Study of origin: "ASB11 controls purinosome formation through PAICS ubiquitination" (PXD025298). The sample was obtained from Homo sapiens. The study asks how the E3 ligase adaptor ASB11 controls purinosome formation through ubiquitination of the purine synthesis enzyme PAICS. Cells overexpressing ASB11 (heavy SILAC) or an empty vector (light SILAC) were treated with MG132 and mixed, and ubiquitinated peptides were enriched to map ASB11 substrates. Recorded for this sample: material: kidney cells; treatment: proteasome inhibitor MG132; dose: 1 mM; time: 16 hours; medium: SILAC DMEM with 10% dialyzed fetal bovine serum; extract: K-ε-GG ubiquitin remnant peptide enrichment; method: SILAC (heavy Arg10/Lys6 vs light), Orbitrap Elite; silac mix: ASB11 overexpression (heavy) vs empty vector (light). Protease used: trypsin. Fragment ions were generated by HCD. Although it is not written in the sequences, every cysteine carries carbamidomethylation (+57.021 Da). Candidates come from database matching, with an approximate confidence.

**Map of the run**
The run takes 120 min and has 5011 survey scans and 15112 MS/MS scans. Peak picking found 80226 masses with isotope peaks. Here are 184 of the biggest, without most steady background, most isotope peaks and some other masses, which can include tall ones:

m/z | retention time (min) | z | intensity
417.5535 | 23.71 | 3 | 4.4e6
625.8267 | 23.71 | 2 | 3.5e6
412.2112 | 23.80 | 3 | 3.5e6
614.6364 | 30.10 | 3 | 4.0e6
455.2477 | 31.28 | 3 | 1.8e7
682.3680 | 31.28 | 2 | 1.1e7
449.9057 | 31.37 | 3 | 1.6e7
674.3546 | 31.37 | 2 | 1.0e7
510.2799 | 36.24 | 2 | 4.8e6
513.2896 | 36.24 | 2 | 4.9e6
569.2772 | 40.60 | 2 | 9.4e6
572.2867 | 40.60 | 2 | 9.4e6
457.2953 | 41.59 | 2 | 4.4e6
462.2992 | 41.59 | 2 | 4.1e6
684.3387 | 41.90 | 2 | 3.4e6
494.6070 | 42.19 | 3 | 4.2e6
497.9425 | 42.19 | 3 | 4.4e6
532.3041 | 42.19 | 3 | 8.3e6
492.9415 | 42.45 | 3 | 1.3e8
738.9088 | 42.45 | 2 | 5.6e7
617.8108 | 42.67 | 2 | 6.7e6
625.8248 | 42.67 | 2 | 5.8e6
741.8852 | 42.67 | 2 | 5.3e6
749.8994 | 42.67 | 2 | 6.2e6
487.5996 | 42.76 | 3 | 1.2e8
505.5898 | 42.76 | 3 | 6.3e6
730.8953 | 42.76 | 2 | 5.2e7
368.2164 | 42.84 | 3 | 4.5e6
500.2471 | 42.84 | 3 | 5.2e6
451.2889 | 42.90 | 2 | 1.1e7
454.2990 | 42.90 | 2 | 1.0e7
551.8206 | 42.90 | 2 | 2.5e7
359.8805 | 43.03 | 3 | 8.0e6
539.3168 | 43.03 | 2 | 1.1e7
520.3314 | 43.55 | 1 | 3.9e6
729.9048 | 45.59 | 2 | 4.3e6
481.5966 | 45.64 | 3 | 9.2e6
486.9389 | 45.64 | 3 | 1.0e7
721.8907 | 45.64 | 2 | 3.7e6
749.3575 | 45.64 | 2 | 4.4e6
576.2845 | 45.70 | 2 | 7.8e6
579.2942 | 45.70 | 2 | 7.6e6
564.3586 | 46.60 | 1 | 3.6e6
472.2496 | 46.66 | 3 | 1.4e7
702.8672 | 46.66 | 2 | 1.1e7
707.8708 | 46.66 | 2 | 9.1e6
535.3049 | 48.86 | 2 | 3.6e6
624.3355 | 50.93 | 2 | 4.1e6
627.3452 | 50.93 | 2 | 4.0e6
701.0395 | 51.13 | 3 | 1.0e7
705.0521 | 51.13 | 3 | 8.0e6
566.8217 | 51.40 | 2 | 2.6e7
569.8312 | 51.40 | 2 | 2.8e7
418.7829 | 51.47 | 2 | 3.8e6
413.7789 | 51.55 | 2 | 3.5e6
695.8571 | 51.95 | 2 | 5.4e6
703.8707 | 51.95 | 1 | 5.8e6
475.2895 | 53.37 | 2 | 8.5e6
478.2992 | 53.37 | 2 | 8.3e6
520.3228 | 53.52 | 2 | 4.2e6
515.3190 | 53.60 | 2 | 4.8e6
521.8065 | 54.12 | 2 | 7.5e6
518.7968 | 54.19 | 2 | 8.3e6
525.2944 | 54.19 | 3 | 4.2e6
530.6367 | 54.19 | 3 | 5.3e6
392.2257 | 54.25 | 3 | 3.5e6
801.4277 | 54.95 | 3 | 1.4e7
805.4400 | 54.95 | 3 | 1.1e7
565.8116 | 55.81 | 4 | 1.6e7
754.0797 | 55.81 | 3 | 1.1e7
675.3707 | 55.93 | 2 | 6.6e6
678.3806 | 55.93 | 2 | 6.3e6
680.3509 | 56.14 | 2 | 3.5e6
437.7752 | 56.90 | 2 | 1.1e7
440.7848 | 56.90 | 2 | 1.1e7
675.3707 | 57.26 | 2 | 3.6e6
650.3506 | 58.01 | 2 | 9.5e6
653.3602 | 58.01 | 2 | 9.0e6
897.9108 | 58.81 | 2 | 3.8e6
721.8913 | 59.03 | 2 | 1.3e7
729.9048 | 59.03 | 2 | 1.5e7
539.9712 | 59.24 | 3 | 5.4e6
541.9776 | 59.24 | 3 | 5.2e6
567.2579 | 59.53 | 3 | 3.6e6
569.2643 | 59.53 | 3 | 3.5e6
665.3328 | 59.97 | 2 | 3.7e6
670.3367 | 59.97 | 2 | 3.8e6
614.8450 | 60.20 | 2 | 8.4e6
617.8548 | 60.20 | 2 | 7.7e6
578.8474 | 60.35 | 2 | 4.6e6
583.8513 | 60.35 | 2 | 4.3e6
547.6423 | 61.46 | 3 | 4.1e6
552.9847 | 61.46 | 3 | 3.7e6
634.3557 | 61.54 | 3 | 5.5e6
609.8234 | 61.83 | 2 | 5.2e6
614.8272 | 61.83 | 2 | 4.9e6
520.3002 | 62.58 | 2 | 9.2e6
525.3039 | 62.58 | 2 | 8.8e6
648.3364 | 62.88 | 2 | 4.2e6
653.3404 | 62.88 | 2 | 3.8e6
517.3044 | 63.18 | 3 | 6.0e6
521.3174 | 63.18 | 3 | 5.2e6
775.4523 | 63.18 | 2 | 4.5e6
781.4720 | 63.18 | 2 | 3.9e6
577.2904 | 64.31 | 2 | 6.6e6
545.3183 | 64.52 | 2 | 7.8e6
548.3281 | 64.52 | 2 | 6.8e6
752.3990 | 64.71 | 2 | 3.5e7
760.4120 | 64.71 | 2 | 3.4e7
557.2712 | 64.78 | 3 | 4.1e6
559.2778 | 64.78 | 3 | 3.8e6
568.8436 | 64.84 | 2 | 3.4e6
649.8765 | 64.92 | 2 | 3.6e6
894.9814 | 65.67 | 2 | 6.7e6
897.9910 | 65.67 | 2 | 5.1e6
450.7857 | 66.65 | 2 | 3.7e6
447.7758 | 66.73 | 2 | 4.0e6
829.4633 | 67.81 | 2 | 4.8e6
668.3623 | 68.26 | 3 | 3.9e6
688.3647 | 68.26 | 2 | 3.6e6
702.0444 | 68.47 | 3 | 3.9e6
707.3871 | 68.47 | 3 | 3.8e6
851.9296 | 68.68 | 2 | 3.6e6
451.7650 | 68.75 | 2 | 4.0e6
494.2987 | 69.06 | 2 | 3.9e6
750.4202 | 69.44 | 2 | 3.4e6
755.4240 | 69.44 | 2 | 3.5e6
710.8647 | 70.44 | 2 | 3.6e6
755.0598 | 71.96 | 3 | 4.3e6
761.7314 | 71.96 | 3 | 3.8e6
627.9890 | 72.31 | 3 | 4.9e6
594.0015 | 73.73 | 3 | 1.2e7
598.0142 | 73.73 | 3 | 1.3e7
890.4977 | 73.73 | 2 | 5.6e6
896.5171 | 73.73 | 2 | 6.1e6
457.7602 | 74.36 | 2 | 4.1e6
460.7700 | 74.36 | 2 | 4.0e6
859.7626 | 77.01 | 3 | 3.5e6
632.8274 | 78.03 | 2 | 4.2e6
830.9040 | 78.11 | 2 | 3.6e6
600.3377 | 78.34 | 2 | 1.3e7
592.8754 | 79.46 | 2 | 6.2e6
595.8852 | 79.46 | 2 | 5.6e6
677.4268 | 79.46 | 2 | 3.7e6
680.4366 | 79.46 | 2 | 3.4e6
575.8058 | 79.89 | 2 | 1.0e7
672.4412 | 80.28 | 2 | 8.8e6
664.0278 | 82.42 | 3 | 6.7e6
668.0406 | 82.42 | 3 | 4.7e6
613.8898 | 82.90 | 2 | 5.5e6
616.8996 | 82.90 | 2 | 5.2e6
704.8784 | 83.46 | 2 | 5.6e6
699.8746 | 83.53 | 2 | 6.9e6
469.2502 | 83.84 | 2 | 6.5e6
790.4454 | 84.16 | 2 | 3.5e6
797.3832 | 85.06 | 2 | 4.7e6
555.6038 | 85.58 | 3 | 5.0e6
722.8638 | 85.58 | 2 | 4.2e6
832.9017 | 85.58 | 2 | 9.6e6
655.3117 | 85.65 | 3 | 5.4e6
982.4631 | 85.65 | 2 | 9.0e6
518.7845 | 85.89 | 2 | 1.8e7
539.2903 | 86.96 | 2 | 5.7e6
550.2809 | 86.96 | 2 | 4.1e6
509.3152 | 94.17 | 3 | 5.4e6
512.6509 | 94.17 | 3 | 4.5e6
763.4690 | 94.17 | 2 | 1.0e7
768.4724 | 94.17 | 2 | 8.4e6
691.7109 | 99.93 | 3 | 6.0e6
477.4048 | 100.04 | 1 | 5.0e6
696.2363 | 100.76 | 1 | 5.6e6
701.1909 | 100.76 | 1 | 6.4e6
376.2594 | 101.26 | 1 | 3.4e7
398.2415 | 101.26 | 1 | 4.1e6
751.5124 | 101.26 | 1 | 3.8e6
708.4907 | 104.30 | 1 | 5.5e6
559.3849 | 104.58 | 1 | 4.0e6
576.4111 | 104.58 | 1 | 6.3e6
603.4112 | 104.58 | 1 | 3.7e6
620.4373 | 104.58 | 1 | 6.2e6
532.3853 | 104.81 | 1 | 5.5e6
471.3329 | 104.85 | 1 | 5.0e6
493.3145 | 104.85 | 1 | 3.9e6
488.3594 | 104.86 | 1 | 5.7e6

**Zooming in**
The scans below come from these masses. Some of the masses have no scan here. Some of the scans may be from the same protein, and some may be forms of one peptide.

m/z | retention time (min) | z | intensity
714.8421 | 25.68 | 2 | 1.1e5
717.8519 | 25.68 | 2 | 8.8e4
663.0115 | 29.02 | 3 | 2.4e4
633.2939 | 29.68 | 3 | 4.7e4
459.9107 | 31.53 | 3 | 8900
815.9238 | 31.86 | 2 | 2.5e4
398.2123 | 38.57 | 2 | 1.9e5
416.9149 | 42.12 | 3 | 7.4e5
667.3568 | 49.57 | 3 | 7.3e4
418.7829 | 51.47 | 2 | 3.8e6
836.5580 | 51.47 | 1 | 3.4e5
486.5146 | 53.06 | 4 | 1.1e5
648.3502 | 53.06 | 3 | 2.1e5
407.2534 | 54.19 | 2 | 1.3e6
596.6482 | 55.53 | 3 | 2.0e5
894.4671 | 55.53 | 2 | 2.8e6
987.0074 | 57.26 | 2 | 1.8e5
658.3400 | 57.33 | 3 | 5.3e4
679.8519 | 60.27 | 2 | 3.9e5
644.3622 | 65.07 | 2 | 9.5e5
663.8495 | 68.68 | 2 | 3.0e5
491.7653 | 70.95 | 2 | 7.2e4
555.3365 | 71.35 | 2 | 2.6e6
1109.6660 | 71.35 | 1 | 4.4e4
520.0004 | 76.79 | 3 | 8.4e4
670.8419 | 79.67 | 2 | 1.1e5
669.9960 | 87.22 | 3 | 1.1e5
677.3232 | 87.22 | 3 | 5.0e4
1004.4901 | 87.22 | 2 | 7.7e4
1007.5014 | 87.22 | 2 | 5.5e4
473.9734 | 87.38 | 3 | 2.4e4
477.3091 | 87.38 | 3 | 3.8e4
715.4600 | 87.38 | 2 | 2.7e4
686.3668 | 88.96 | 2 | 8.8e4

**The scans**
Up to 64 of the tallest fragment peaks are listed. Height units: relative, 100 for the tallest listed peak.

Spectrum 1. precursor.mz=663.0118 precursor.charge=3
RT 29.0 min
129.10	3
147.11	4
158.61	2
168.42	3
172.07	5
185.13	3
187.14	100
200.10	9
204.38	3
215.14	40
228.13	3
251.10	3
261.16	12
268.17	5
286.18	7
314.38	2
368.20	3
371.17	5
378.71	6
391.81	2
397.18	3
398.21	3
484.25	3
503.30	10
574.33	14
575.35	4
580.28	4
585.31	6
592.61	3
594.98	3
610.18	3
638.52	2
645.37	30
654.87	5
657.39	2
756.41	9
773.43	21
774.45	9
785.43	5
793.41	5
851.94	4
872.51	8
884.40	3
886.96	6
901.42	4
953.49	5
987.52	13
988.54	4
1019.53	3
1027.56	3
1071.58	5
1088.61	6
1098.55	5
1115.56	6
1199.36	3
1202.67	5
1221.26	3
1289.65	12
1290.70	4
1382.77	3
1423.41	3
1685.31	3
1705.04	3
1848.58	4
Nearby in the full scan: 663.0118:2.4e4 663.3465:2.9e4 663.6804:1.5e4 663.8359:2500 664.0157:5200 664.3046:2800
Peak identities: 129.10 y1-H2O, 147.11 y1, 172.07 internal GN, 185.13 internal IA, 187.14 a2, 200.10 internal AQ, 215.14 b2, 228.13 internal NL, 261.16 y2, 268.17 b3-H2O, 286.18 b3, 371.17 internal AQGN, 378.71 y6-NH3++, 503.30 y3, 574.33 y4, 585.31 b6, 645.37 y5, 756.41 y6-NH3, 773.43 y6, 785.43 b8, 872.51 y7, 886.96 y16++, 987.52 y8, 1071.58 y9-NH3, 1115.56 b11, 1289.65 y11
First choice: TIAQGNLSNTDVQAAK[GG]NK
Match confidence: 99%

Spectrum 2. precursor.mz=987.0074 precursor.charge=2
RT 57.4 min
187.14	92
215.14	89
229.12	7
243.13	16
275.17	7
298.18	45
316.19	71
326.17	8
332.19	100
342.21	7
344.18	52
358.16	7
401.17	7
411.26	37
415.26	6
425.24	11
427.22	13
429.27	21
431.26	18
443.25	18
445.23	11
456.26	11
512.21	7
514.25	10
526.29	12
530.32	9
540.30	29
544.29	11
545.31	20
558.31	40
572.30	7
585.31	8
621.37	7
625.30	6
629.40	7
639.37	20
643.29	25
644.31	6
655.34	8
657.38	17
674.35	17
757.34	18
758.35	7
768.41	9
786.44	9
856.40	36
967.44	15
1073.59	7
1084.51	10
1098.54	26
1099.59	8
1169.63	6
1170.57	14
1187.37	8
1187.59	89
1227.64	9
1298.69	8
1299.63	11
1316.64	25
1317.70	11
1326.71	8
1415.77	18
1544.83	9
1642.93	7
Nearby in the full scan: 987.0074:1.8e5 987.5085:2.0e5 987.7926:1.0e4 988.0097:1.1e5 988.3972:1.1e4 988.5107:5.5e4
Peak identities: 187.14 a2, 215.14 b2, 229.12 internal EV, 243.13 internal LE, 298.18 b3-H2O, 316.19 b3, 326.17 internal VEP, 332.19 y2, 342.21 internal VK[GG], 344.18 internal TLE, 358.16 internal EVE, 401.17 internal PSDT, 411.26 b4-H2O, 429.27 b4, 431.26 y3, 443.25 internal TLEV, 456.26 internal NVK[GG], 514.25 internal PSDTI, 530.32 a5, 540.30 b5-H2O, 545.31 y4, 558.31 b5, 629.40 a6, 639.37 b6-H2O, 643.29 internal PSDTIE, 657.38 b6, 674.35 y5, 768.41 b7-H2O, 1170.57 y10-NH3, 1187.59 y10, 1316.64 y11
First choice: TITLEVEPSDTIENVK[GG]A
Match confidence: 99%

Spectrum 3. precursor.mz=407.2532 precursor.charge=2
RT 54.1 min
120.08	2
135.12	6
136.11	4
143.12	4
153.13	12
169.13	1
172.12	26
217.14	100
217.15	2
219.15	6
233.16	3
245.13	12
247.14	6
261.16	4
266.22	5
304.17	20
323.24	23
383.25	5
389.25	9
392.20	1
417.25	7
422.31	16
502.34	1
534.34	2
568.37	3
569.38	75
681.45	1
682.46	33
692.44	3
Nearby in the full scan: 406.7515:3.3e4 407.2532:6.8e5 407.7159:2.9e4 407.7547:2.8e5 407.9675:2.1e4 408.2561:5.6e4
Peak identities: 120.08 Imm-F, 135.12 y1-H2O, 136.11 y1-NH3, 153.13 y1, 217.14 a2, 219.15 internal FV-CO, 233.16 internal IF-CO, 245.13 b2, 247.14 internal FV, 261.16 internal IF, 266.22 y2, 304.17 internal FVG, 323.24 y3, 392.20 b3, 417.25 internal IFVG, 422.31 y4, 569.38 y5, 682.46 y6
First choice: MIFVGIK[Label:13C(6)]
Match confidence: 99%

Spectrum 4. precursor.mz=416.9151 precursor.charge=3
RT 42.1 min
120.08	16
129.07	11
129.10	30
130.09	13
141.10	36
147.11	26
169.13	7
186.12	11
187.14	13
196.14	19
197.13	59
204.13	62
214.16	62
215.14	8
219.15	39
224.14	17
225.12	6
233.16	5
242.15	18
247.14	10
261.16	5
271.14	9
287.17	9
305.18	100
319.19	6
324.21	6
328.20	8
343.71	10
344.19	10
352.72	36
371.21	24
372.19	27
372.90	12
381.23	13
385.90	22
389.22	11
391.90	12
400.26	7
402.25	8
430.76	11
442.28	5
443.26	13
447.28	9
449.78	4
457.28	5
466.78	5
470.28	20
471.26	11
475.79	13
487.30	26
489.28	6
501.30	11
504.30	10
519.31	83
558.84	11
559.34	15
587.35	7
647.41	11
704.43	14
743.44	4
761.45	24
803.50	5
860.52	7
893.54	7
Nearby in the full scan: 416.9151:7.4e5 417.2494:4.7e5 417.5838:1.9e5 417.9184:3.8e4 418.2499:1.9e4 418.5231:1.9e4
Peak identities: 120.08 Imm-F, 129.10 y1-H2O, 130.09 y1-NH3, 147.11 y1, 186.12 y2-H2O, 187.14 internal TL-CO, 197.13 internal TL-H2O, 204.13 y2, 214.16 a2, 215.14 internal TL, 219.15 internal FV-CO, 224.14 b2-H2O, 225.12 b2-NH3, 233.16 internal IF-CO, 242.15 b2, 247.14 internal FV, 261.16 internal IF, 287.17 y3-H2O, 305.18 y3, 344.19 internal K[GG]T, 371.21 b3-H2O, 372.19 b3-NH3, 381.23 y6++, 389.22 b3, 400.26 y4-H2O, 430.76 y7++, 443.26 internal VK[GG]T, 457.28 internal K[GG]TL, 470.28 b4-H2O, 471.26 b4-NH3, 489.28 internal FVK[GG], 501.30 y5-H2O, 504.30 y8++, 519.31 y5, 743.44 y6-H2O, 761.45 y6, 860.52 y7
First choice: QIFVK[GG]TLTGK
Match confidence: 99%

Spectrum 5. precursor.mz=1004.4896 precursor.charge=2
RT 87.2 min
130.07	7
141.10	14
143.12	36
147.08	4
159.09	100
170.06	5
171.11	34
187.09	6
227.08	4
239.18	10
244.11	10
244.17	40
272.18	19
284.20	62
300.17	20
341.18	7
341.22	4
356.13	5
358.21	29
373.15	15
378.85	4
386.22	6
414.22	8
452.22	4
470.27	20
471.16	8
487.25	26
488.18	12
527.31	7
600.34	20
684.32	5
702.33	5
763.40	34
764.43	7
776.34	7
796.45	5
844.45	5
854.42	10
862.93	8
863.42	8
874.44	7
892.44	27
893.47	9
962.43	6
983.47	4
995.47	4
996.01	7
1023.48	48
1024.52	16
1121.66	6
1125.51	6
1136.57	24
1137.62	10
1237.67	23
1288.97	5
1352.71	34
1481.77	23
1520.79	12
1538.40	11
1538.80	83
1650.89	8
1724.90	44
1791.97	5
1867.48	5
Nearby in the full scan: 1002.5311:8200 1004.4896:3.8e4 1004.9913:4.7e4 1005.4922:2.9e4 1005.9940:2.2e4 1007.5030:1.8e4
Peak identities: 143.12 a2, 159.09 Imm-W, 171.11 b2, 244.11 internal WG, 244.17 y2, 272.18 internal IW-CO, 284.20 b3, 300.17 internal IW, 341.18 y3-NH3, 358.21 y3, 373.15 internal WGE, 470.27 b4, 487.25 y4, 488.18 internal WGED, 600.34 y5, 763.40 y6, 892.44 y7, 1023.48 y8, 1136.57 y9
First choice: GIIWGEDTLMEYLENPK
Match confidence: 99%

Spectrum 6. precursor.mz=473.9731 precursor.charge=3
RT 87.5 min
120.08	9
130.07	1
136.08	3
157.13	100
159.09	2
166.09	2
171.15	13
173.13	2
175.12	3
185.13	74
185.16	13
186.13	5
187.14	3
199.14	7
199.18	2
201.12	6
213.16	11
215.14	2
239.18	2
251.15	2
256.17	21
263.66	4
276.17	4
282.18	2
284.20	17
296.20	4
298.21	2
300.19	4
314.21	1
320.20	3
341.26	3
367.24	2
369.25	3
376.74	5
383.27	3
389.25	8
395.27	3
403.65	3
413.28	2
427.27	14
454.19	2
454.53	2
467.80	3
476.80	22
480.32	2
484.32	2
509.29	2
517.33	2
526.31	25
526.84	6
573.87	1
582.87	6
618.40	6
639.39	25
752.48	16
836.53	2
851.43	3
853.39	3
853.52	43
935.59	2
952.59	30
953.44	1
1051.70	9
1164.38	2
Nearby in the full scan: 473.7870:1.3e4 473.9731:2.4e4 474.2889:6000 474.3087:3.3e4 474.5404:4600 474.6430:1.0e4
Peak identities: 157.13 a2, 171.15 internal VV-CO, 173.13 internal VT-CO, 175.12 y1, 185.13 b2, 185.16 internal LV-CO, 186.13 b2 isotope, 187.14 internal TL-CO, 199.14 internal VV, 201.12 internal VT, 213.16 internal LV, 215.14 internal TL, 251.15 internal LH, 256.17 b3, 263.66 y4++, 276.17 y2, 282.18 internal VVT-H2O, 284.20 internal ALV, 296.20 internal VTL-H2O, 298.21 internal LAL, 300.19 internal VVT, 314.21 internal VTL, 320.20 y5++, 341.26 a4, 369.25 b4, 376.74 y6++, 383.27 internal ALVV, 389.25 y3, 413.28 internal LVVT, 427.27 y7++, 467.80 y8-H2O++, 476.80 y8++, 509.29 y4-NH3, 517.33 y9-H2O++, 526.31 y4, 573.87 y10-H2O++, 582.87 y10++, 618.40 y11++, 639.39 y5, 752.48 y6, 853.52 y7, 952.59 y8
First choice: ALALVVTLLHLTR
Match confidence: 99%

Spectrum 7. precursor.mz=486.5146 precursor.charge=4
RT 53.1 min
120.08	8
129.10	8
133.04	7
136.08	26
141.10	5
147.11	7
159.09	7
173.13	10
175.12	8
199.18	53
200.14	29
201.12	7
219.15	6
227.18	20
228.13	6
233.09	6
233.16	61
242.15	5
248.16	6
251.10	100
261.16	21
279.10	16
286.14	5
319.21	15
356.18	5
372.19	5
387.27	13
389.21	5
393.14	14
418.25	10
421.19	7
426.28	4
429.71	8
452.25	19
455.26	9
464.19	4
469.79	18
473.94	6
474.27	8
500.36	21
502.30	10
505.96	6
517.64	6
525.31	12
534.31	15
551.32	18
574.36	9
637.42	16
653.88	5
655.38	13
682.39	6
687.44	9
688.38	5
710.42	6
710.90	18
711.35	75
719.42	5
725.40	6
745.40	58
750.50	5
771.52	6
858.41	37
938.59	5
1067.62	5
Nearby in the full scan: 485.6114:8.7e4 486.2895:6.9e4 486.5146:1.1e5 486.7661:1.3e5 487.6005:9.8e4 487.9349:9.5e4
Peak identities: 136.08 Imm-Y, 175.12 y1, 200.14 internal NI-CO, 228.13 internal NI, 242.15 internal IQ, 251.10 a2, 279.10 b2, 319.21 y5++, 372.19 internal K[GG]E, 387.27 y3, 393.14 b3, 426.28 y7++, 429.71 b6-H2O++, 469.79 y8++, 500.36 y4, 517.64 y12+++, 525.31 y9-H2O++, 534.31 y9++, 637.42 y5, 655.38 y10++, 710.42 y11-H2O++, 710.90 y11-NH3++, 719.42 y11++, 750.50 y6, 858.41 b6-H2O, 938.59 y8, 1067.62 y9
First choice: DYNIQK[GG]ESTLHLVLR
Match confidence: 99%

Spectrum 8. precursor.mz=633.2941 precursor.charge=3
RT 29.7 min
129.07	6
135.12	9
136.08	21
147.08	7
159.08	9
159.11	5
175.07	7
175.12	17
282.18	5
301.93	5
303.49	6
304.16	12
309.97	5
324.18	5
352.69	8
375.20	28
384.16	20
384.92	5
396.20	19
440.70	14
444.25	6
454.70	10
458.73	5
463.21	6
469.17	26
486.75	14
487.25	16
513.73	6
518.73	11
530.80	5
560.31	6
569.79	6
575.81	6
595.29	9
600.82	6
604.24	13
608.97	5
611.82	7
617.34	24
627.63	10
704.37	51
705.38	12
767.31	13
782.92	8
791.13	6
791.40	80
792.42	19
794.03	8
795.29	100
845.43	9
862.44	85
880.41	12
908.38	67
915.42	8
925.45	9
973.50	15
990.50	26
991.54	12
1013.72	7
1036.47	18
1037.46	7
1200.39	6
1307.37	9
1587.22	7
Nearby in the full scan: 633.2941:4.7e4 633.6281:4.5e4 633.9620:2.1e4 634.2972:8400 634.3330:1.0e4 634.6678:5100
Peak identities: 136.08 Imm-Y, 147.08 internal SS-CO, 159.08 internal AS, 175.07 internal SS, 175.12 y1, 304.16 y2, 352.69 y5++, 375.20 y3, 396.20 y6++, 454.70 b7++, 469.17 b4, 518.73 b8++, 617.34 y4, 704.37 y5, 791.40 y6, 795.29 b6, 862.44 y7, 908.38 b7, 990.50 y8
First choice: DDTHYYIQASSK[GG]AER
Match confidence: 99%

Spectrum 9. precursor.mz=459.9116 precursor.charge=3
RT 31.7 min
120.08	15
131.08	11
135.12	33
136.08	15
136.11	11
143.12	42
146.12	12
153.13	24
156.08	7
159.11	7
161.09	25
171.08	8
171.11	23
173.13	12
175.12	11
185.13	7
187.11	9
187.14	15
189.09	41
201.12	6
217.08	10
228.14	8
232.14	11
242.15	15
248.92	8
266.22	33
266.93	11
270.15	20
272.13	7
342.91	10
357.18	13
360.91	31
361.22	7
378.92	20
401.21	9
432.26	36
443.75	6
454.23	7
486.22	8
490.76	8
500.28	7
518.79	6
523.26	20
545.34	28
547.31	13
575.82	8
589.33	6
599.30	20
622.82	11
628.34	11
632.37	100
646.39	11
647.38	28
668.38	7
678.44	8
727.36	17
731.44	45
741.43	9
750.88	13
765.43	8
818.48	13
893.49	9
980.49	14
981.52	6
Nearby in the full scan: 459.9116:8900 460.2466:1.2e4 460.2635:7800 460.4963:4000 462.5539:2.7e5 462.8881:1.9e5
Peak identities: 136.08 Imm-Y, 175.12 y1, 228.14 b3, 454.23 precursor-NH3+++, 490.76 y8++, 523.26 y4, 547.31 y9++, 575.82 y10++, 632.37 y11++, 765.43 y5, 893.49 y7, 980.49 y8
First choice: GGLGLSGAK[GG]ANYR
Match confidence: 90%

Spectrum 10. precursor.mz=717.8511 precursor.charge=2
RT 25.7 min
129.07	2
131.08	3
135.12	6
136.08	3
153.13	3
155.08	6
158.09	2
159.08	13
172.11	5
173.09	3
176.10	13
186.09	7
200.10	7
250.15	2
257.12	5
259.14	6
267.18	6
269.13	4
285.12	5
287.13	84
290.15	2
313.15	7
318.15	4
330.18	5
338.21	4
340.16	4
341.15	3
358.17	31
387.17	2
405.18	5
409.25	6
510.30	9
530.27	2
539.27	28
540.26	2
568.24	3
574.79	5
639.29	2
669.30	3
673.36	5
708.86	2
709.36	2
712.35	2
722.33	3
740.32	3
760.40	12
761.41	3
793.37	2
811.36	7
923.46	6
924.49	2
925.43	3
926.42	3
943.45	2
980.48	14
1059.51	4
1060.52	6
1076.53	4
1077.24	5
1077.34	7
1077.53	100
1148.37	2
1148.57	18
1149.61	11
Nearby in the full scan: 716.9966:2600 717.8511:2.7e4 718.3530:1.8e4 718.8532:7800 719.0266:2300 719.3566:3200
Peak identities: 131.08 a2, 135.12 y1-H2O, 136.08 Imm-Y, 153.13 y1, 155.08 internal PG, 158.09 internal GQ-CO, 159.08 b2, 172.11 internal QA-CO, 173.09 internal TA, 186.09 internal GQ, 200.10 internal QA, 250.15 y2-NH3, 257.12 internal GQA, 259.14 a3, 267.18 y2, 269.13 b3-H2O, 287.13 b3, 318.15 internal PGY, 330.18 a4, 338.21 y3, 340.16 b4-H2O, 341.15 b4-NH3, 358.17 b4, 405.18 internal PGYS, 409.25 y4, 510.30 y5, 530.27 y10-H2O++, 539.27 y10++, 568.24 internal PGYSY, 574.79 y11++, 673.36 y6, 760.40 y7, 923.46 y8, 980.48 y9, 1059.51 y10-H2O, 1077.53 y10, 1148.57 y11
First choice: TGQAPGYSYTAANK[Label:13C(6)]
Match confidence: 99%

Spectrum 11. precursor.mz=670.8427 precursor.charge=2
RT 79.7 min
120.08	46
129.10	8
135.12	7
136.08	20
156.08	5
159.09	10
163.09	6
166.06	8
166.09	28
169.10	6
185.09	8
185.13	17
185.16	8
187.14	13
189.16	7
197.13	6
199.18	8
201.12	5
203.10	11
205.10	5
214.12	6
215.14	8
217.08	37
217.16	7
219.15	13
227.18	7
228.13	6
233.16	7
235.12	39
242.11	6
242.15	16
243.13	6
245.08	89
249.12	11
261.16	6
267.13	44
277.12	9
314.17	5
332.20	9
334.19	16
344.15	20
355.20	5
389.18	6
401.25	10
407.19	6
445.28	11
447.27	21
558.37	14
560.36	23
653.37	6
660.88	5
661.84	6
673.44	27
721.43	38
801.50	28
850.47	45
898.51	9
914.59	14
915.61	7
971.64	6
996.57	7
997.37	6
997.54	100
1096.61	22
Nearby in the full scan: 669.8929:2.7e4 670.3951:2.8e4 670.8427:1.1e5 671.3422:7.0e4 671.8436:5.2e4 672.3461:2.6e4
Peak identities: 120.08 Imm-F, 136.08 Imm-Y, 185.13 y1, 199.18 internal II-CO, 217.08 a2, 227.18 internal II, 233.16 internal IF-CO, 245.08 b2, 249.12 internal FE-CO, 261.16 internal IF, 277.12 internal FE, 332.20 y2, 344.15 b3, 445.28 y3, 558.37 y4, 661.84 precursor-H2O++, 721.43 y5, 850.47 y6, 997.54 y7, 1096.61 y8
First choice: DEVFEYIIFR[Label:13C(6)15N(4)]
Match confidence: 99%

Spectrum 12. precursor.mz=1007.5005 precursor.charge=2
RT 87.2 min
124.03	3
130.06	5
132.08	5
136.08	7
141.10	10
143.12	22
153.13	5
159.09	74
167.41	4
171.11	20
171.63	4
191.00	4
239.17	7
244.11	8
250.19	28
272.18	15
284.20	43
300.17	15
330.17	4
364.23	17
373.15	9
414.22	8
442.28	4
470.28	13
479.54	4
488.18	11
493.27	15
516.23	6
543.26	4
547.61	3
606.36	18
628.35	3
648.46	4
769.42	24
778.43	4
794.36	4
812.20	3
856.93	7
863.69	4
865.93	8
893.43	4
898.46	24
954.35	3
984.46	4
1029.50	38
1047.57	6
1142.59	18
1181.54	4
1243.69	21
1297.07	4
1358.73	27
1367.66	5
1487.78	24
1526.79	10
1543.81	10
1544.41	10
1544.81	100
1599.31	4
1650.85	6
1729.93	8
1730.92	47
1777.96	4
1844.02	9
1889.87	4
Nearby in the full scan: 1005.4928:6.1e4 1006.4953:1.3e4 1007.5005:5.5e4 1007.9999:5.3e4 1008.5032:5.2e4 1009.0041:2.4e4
Compared with scan 5, the neutral mass is about 6.02 Da heavier. The peaks in common include that scan's b2, b3 and b4. Shifted by that mass: that scan's y2 to 250.19, y3 to 364.23, y4 to 493.27, y5 to 606.36, y6 to 769.42.
Peak identities: 136.08 Imm-Y, 143.12 a2, 153.13 y1, 159.09 Imm-W, 171.11 b2, 244.11 internal WG, 250.19 y2, 272.18 internal IW-CO, 284.20 b3, 300.17 internal IW, 330.17 internal DTL, 364.23 y3, 373.15 internal WGE, 442.28 a4, 470.28 b4, 488.18 internal WGED, 493.27 y4, 606.36 y5, 769.42 y6, 898.46 y7, 1029.50 y8, 1142.59 y9
First choice: GIIWGEDTLMEYLENPK[Label:13C(6)]
Match confidence: 99%

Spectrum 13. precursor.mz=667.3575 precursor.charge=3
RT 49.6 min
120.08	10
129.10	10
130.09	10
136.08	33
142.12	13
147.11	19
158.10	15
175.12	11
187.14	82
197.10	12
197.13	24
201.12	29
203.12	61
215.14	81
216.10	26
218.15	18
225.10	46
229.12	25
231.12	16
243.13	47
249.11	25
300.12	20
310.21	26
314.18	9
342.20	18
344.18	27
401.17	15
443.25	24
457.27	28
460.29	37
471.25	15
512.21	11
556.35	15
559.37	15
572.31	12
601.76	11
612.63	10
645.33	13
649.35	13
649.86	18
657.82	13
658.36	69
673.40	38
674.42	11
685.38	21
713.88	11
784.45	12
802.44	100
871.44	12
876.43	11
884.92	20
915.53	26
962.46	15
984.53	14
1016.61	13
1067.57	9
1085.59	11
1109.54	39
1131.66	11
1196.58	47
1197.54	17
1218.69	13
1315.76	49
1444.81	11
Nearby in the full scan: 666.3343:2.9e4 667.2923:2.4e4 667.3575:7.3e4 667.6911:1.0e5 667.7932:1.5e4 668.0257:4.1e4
Peak identities: 129.10 y1-H2O, 130.09 y1-NH3, 147.11 y1, 187.14 a2, 197.13 b2-H2O, 201.12 y2-NH3, 215.14 b2, 218.15 y2, 229.12 internal EV, 243.13 internal LE, 300.12 internal PSD, 310.21 b3-H2O, 314.18 internal K[GG]A, 342.20 internal LEV, 344.18 internal TLE, 401.17 internal PSDT, 443.25 internal TLEV, 457.27 b4, 460.29 y3, 471.25 internal LEVE, 556.35 b5, 559.37 y4, 649.35 y11-H2O++, 649.86 y11-H2O++ isotope, 673.40 y5, 685.38 b6, 713.88 y12-H2O++, 802.44 y6, 915.53 y7
First choice: ITLEVEPSDTIENVK[GG]AK
Match confidence: 99%

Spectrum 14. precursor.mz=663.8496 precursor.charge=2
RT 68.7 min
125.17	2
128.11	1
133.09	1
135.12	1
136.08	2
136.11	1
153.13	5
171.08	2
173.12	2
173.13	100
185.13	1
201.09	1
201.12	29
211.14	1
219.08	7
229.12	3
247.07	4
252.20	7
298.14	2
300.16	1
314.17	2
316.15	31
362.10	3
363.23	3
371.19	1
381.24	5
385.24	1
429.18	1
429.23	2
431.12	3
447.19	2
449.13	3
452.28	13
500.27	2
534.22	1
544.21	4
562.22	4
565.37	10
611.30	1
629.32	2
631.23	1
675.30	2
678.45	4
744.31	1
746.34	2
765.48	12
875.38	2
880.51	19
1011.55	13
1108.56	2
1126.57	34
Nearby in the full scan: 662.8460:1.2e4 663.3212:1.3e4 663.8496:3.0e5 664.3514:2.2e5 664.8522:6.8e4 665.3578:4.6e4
Peak identities: 135.12 y1-H2O, 136.11 y1-NH3, 153.13 y1, 173.13 a2, 185.13 internal IA, 201.09 internal AE, 201.12 b2, 219.08 internal DM-CO, 229.12 internal LD, 247.07 internal DM, 252.20 y2, 298.14 b3-H2O, 300.16 internal AEV, 314.17 internal IAE, 316.15 b3, 362.10 internal DMD, 363.23 y3-H2O, 381.24 y3, 385.24 internal SIIA, 429.18 b4-H2O, 429.23 internal DSII, 447.19 b4, 449.13 internal DMDS, 452.28 y4, 534.22 a5, 544.21 b5-H2O, 562.22 b5, 565.37 y5, 678.45 y6, 765.48 y7, 880.51 y8, 1011.55 y9, 1108.56 y10-H2O, 1126.57 y10
First choice: SLDMDSIIAEVK[Label:13C(6)]
Match confidence: 99%

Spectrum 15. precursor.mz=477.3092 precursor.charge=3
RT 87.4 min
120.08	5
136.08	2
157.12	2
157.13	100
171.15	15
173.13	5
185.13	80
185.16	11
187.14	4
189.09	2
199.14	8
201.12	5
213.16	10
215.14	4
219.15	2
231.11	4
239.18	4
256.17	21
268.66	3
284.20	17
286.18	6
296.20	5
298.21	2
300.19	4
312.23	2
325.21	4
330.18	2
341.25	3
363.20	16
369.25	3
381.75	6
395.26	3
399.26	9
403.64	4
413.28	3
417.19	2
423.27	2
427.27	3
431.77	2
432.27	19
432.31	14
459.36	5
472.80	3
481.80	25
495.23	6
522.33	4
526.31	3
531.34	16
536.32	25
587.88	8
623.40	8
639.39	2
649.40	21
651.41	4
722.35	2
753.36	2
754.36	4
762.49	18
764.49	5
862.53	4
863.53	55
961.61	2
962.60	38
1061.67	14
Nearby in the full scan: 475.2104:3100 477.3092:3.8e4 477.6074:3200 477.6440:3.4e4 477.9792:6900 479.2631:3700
Compared with scan 6, this peptide measures about 10.01 Da heavier. Recurring here: scan 6's b2, b3 and b4. Moved by the same mass, divided by the ion's charge: that scan's y2 to 286.18, y3 to 399.26, y4 to 536.32, y4++ to 268.66, y5 to 649.40.
Peak identities: 157.13 a2, 171.15 internal VV-CO, 173.13 internal VT-CO, 185.13 b2, 185.16 internal LV-CO, 187.14 internal TL-CO, 199.14 internal VV, 201.12 internal VT, 213.16 internal LV, 215.14 internal TL, 256.17 b3, 268.66 y4++, 284.20 internal ALV, 286.18 y2, 298.21 internal LAL, 300.19 internal VVT, 312.23 internal LVV, 325.21 y5++, 341.25 a4, 369.25 b4, 381.75 y6++, 399.26 y3, 413.28 internal LVVT, 423.27 y7-H2O++, 432.27 y7++, 472.80 y8-H2O++, 481.80 y8++, 522.33 y9-H2O++, 531.34 y9++, 536.32 y4, 587.88 y10++, 623.40 b12++, 649.40 y5, 762.49 y6, 863.53 y7, 962.60 y8, 1061.67 y9
First choice: ALALVVTLLHLTR[Label:13C(6)15N(4)]
Match confidence: 99%

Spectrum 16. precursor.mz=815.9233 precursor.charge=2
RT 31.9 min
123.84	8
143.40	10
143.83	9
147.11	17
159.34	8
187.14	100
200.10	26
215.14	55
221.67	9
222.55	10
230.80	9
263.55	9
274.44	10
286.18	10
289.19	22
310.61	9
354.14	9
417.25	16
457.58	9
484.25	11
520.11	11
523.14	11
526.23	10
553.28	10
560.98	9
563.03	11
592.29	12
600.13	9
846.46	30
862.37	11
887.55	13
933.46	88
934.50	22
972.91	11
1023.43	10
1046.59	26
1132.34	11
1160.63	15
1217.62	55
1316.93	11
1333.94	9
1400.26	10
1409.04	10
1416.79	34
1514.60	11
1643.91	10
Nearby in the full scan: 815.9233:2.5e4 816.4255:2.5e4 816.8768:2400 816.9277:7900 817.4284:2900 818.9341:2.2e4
Compared with scan 1, this peptide measures about 356.18 Da lighter. The peaks in common include scan 1's b2, b3 and y1. Moved by the same mass: scan 1's y5 to 289.19 (y3 here), y6 to 417.25 (y4 here), y11 to 933.46 (y9 here).
Peak identities: 147.11 y1, 187.14 a2, 200.10 internal AQ, 215.14 b2, 286.18 b3, 289.19 y3, 417.25 y4, 846.46 y8, 933.46 y9, 1046.59 y10, 1160.63 y11, 1217.62 y12
First choice: TIAQGNLSNTDVQAAK
Match confidence: 99%

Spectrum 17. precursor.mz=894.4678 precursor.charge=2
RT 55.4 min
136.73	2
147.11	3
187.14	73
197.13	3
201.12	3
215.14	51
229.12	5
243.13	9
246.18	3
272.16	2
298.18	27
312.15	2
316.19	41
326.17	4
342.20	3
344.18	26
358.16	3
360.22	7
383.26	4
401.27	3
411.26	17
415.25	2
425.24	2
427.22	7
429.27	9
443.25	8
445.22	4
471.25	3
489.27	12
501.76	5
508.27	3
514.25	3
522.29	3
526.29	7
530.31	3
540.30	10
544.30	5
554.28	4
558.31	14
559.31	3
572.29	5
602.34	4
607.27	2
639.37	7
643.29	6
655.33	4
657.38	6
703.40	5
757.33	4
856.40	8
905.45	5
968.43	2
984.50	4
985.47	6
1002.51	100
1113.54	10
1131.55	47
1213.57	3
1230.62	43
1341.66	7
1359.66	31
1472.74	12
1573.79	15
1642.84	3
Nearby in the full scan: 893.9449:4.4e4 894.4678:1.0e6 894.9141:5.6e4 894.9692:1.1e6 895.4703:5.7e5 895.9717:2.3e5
Compared with scan 2, this peptide measures about 185.08 Da lighter. The peaks in common include scan 2's b2, b3, b4, b5 and b6. Shifted by that mass: that scan's y2 to 147.11 (y1 here), y3 to 246.18 (y2 here), y4 to 360.22 (y3 here), y5 to 489.27 (y4 here), y10 to 1002.51 (y9 here).
Peak identities: 147.11 y1, 187.14 a2, 197.13 b2-H2O, 201.12 internal EV-CO, 215.14 b2, 229.12 internal EV, 243.13 internal LE, 246.18 y2, 298.18 b3-H2O, 316.19 b3, 326.17 internal VEP, 342.20 internal LEV, 344.18 internal TLE, 358.16 internal EVE, 360.22 y3, 401.27 a4, 411.26 b4-H2O, 429.27 b4, 443.25 internal TLEV, 471.25 internal LEVE, 489.27 y4, 501.76 y9++, 514.25 internal PSDTI, 530.31 a5, 540.30 b5-H2O, 558.31 b5, 559.31 b5 isotope, 602.34 y5, 639.37 b6-H2O, 643.29 internal PSDTIE, 657.38 b6, 703.40 y6, 905.45 y8, 984.50 y9-H2O, 1002.51 y9, 1113.54 y10-H2O, 1131.55 y10, 1230.62 y11, 1341.66 y12-H2O, 1359.66 y12, 1472.74 y13, 1573.79 y14
First choice: TITLEVEPSDTIENVK
Match confidence: 99%

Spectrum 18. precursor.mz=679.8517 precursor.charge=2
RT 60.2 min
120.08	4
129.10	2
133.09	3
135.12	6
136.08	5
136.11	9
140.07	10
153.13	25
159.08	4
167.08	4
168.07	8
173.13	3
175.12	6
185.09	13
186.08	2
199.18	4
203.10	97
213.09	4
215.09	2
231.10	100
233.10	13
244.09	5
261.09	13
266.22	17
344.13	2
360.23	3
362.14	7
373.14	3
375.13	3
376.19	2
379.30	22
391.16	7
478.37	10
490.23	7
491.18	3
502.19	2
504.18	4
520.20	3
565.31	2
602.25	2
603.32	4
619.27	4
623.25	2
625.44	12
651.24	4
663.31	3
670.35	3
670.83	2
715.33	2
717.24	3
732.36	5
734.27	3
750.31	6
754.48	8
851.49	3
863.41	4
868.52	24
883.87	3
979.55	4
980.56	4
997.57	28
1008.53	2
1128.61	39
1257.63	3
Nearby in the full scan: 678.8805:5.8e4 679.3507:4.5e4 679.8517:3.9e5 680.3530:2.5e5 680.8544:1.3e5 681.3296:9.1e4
Peak identities: 120.08 Imm-F, 135.12 y1-H2O, 136.11 y1-NH3, 153.13 y1, 203.10 a2, 213.09 b2-H2O, 231.10 b2, 233.10 internal EM-CO, 244.09 internal EN, 261.09 internal EM, 266.22 y2, 344.13 b3-H2O, 360.23 internal FVL, 362.14 b3, 373.14 internal ENE, 375.13 internal MEN, 376.19 internal EFV, 379.30 y3, 391.16 internal NEF, 478.37 y4, 490.23 internal NEFV, 504.18 internal EMEN, 520.20 internal ENEF, 625.44 y5, 717.24 b6-NH3, 754.48 y6, 851.49 y7-NH3, 868.52 y7, 979.55 y8-H2O, 980.56 y8-H2O isotope, 997.57 y8, 1128.61 y9
First choice: TEMENEFVLIK[Label:13C(6)]
Match confidence: 99%

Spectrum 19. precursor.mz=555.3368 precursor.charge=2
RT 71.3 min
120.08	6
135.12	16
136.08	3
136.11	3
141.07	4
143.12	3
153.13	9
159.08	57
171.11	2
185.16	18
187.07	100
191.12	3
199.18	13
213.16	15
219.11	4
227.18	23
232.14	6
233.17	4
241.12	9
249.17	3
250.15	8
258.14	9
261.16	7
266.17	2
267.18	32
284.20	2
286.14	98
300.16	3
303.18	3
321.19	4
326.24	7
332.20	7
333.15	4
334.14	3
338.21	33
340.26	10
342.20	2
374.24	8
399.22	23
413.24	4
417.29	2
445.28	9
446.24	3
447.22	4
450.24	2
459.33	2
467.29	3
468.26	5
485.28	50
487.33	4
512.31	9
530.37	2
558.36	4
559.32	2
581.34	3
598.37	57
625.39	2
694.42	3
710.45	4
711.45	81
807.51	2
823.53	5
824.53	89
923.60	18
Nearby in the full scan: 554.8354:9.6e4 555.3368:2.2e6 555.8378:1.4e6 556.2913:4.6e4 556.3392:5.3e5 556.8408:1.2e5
Peak identities: 120.08 Imm-F, 135.12 y1-H2O, 136.11 y1-NH3, 143.12 internal AV-CO, 153.13 y1, 159.08 a2, 171.11 internal AV, 185.16 internal VL-CO, 187.07 b2, 191.12 internal FA-CO, 199.18 internal LL-CO, 213.16 internal VL, 219.11 internal FA, 227.18 internal LL, 233.17 internal LF-CO, 249.17 y2-H2O, 250.15 y2-NH3, 258.14 a3, 261.16 internal LF, 267.18 y2, 284.20 internal AVL, 286.14 b3, 321.19 y3-NH3, 326.24 internal VLL, 332.20 internal LFA, 333.15 internal FAN, 338.21 y3, 340.26 internal LLL, 374.24 internal LLF, 399.22 b4, 445.28 internal LLFA, 446.24 internal LFAN, 468.26 y4-NH3, 485.28 y4, 487.33 internal LLLF, 512.31 b5, 581.34 y5-NH3, 598.37 y5, 625.39 b6, 694.42 y6-NH3, 711.45 y6, 807.51 y7-NH3, 824.53 y7, 923.60 y8
First choice: DAVLLLFANK[Label:13C(6)]
Match confidence: 99%

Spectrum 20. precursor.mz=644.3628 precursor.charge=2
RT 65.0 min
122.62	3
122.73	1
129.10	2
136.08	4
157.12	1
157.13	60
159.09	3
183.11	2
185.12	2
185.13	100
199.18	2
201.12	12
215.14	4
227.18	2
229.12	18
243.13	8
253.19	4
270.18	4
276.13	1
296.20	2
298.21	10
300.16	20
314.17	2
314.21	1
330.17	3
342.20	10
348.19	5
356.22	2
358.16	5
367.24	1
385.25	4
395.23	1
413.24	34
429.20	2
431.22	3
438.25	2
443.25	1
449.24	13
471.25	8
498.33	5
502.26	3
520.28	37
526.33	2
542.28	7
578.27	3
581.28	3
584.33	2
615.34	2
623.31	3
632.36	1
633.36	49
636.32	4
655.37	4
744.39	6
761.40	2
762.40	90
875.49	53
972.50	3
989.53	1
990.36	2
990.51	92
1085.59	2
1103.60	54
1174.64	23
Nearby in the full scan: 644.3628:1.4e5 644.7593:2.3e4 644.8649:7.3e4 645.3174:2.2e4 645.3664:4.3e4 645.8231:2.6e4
Peak identities: 136.08 Imm-Y, 157.13 a2, 185.13 b2, 201.12 internal LD-CO, 215.14 internal IE-CO, 229.12 internal LD, 243.13 internal IE, 298.21 b3, 300.16 internal ALD, 314.17 internal EIA, 342.20 internal LDI, 348.19 y2, 356.22 internal IEI, 358.16 internal DIE, 385.25 a4, 395.23 b4-H2O, 413.24 b4, 438.25 y7++, 449.24 y3, 471.25 internal LDIE, 498.33 a5, 520.28 y4, 526.33 b5, 615.34 y5-H2O, 633.36 y5, 655.37 b6, 744.39 y6-H2O, 762.40 y6, 875.49 y7, 972.50 y8-H2O, 990.51 y8, 1085.59 b10-H2O, 1103.60 b10, 1174.64 y10
First choice: LALDIEIATYR[Label:13C(6)15N(4)]
Match confidence: 80%
Alternative assignments: LALDLEIATYR[Label:13C(6)15N(4)] 20%
Leucine and isoleucine cannot be told apart here.

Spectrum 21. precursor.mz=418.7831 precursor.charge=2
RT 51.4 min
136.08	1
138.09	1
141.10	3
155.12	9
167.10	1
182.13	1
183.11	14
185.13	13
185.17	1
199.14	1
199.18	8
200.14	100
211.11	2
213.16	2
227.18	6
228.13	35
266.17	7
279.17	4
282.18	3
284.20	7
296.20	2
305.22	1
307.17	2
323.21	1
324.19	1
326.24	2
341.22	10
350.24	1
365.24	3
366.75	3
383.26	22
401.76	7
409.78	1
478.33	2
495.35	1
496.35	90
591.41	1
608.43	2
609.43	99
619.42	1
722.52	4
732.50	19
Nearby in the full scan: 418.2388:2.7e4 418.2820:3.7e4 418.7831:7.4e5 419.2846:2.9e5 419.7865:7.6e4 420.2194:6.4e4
Peak identities: 199.18 a2, 227.18 b2, 323.21 y3-H2O, 324.19 y3-NH3, 326.24 internal IIV, 341.22 y3, 383.26 internal IIVG, 409.78 precursor-H2O++, 478.33 b5-H2O, 496.35 b5
First choice: IIIVGPPK
Match confidence: 85%

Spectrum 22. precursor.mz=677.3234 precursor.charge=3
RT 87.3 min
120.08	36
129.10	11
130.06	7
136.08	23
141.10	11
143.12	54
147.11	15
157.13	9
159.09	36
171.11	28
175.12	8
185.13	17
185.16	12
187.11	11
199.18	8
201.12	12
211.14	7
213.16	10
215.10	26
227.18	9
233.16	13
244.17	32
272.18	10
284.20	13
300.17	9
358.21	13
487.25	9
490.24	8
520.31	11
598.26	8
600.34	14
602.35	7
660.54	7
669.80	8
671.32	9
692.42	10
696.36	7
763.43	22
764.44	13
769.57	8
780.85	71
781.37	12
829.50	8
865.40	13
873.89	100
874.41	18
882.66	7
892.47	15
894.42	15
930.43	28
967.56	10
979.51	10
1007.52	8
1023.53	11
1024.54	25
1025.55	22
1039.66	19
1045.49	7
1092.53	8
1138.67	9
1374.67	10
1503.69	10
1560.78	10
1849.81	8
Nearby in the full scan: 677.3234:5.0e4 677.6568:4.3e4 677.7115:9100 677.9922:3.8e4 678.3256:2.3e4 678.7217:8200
Compared with scan 5, the neutral mass is about 21.98 Da heavier. Shared peaks include that scan's b2, b3, y2, y3, y4 and y5.
Peak identities: 129.10 y1-H2O, 136.08 Imm-Y, 143.12 a2, 147.11 y1, 159.09 Imm-W, 171.11 b2, 199.18 internal II-CO, 227.18 internal II, 244.17 y2, 272.18 internal IW-CO, 284.20 b3, 300.17 internal IW, 358.21 y3, 487.25 y4, 600.34 y5, 671.32 precursor-H2O+++, 780.85 y13++, 865.40 y14-NH3++, 873.89 y14++, 874.41 y7-H2O, 892.47 y7, 894.42 b8, 930.43 y15++, 1007.52 b9, 1374.67 y11, 1503.69 y12
First choice: GIIWGEDTLMEYLENPK plus a sodium ion in place of a proton (+21.982 Da), site not determined
Match confidence: 90%

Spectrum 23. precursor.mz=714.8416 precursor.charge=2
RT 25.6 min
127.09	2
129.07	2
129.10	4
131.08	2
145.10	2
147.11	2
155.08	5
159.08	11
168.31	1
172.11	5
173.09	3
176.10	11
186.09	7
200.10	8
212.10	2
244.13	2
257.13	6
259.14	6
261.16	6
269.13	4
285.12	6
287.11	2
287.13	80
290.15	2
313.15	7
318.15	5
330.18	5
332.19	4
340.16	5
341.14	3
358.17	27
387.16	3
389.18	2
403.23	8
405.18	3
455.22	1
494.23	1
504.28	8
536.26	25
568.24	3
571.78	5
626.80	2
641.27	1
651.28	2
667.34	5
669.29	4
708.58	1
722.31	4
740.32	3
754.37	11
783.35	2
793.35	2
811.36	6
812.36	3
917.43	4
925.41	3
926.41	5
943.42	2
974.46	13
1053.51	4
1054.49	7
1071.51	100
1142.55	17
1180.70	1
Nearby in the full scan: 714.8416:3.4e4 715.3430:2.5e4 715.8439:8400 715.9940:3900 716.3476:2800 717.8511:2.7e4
Relative to scan 10, this peptide measures about 6.02 Da lighter. The peaks in common include scan 10's b2, b3 and b4. Shifted by that mass: scan 10's y1 to 147.11, y2 to 261.16, y3 to 332.19, y4 to 403.23, y5 to 504.28.
Peak identities: 127.09 internal PG-CO, 129.10 y1-H2O, 131.08 a2, 145.10 internal TA-CO, 147.11 y1, 155.08 internal PG, 159.08 b2, 172.11 internal QA-CO, 173.09 internal TA, 186.09 internal GQ, 200.10 internal QA, 244.13 y2-NH3, 257.13 internal GQA, 259.14 a3, 261.16 y2, 269.13 b3-H2O, 287.13 b3, 318.15 internal PGY, 330.18 a4, 332.19 y3, 340.16 b4-H2O, 341.14 b4-NH3, 358.17 b4, 389.18 internal APGY, 403.23 y4, 405.18 internal PGYS, 455.22 b5, 504.28 y5, 536.26 y10++, 568.24 internal PGYSY, 571.78 y11++, 626.80 y12-H2O++, 667.34 y6, 669.29 internal PGYSYT, 754.37 y7, 917.43 y8, 925.41 b9, 974.46 y9, 1053.51 y10-H2O, 1054.49 y10-NH3, 1071.51 y10, 1142.55 y11
First choice: TGQAPGYSYTAANK
Match confidence: 99%

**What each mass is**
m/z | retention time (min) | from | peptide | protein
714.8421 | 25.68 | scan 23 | TGQAPGYSYTAANK | CYCS
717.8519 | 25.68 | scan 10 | TGQAPGYSYTAANK[Label:13C(6)] | CYCS
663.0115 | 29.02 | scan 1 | TIAQGNLSNTDVQAAK[GG]NK | UQCRC2
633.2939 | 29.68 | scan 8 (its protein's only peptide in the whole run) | DDTHYYIQASSK[GG]AER | PLEK2 (rests on one peptide)
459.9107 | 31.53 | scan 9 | GGLGLSGAK[GG]ANYR | UQCRC2
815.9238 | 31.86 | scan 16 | TIAQGNLSNTDVQAAK | UQCRC2
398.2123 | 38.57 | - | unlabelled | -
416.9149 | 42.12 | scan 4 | QIFVK[GG]TLTGK | RPS27A (or a close relative)
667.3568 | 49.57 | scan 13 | ITLEVEPSDTIENVK[GG]AK | RPS27A (or a close relative)
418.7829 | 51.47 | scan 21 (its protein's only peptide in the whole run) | IIIVGPPK | AK9 (rests on one peptide)
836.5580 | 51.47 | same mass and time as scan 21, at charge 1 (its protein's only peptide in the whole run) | IIIVGPPK | AK9 (rests on one peptide)
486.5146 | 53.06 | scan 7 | DYNIQK[GG]ESTLHLVLR | RPS27A (or a close relative)
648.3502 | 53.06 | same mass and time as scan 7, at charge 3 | DYNIQK[GG]ESTLHLVLR | RPS27A (or a close relative)
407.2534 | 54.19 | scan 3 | MIFVGIK[Label:13C(6)] | CYCS
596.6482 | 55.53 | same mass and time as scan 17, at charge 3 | TITLEVEPSDTIENVK | RPS27A (or a close relative)
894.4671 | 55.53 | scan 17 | TITLEVEPSDTIENVK | RPS27A (or a close relative)
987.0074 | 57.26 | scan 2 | TITLEVEPSDTIENVK[GG]A | RPS27A (or a close relative)
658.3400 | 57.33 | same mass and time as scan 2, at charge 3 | TITLEVEPSDTIENVK[GG]A | RPS27A (or a close relative)
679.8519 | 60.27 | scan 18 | TEMENEFVLIK[Label:13C(6)] | KRT8 (or a close relative)
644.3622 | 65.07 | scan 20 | LALDIEIATYR[Label:13C(6)15N(4)] (I or L uncertain) | KRT8 (or a close relative)
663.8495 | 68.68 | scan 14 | SLDMDSIIAEVK[Label:13C(6)] | KRT8 (or a close relative)
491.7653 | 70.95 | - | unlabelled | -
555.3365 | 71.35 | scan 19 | DAVLLLFANK[Label:13C(6)] | ARF4
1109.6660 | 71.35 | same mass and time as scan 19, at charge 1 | DAVLLLFANK[Label:13C(6)] | ARF4
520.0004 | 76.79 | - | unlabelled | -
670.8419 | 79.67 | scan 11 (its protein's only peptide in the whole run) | DEVFEYIIFR[Label:13C(6)15N(4)] | LSM14A (rests on one peptide)
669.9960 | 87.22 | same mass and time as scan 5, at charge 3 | GIIWGEDTLMEYLENPK | CYCS
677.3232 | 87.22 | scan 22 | GIIWGEDTLMEYLENPK, carrying a sodium ion in place of a proton (+21.982 Da) at an undetermined site | CYCS
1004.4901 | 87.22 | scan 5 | GIIWGEDTLMEYLENPK | CYCS
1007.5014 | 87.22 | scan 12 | GIIWGEDTLMEYLENPK[Label:13C(6)] | CYCS
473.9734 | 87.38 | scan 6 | ALALVVTLLHLTR | CCN1
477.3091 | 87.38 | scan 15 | ALALVVTLLHLTR[Label:13C(6)15N(4)] | CCN1
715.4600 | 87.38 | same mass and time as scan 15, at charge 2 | ALALVVTLLHLTR[Label:13C(6)15N(4)] | CCN1
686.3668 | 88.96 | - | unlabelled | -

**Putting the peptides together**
- Scans 1, 9 and 16: 3 peptides of Cytochrome b-c1 complex subunit 2, mitochondrial (UQCRC2, P22695). These scans cover residues 242-254 and 360-377 of its 453 residues.
- Scans 2, 4, 7, 13 and 17: 5 peptides of Ubiquitin-ribosomal protein eS31 fusion protein (RPS27A, P62979). These scans cover residues 2-29 and 58-72 of its 156 residues. Each could also come from a close relative.
- Scans 3, 5, 10, 12, 22 and 23: 3 peptides of Cytochrome c (CYCS, P99999). These scans cover residues 41-54, 57-73 and 81-87 of its 105 residues.
- Scans 14, 18 and 20: 3 peptides of Keratin, type II cytoskeletal 8 (KRT8, P05787). These scans cover residues 187-197, 253-264 and 382-392 of its 483 residues. 1 of the peptides could also come from a close relative.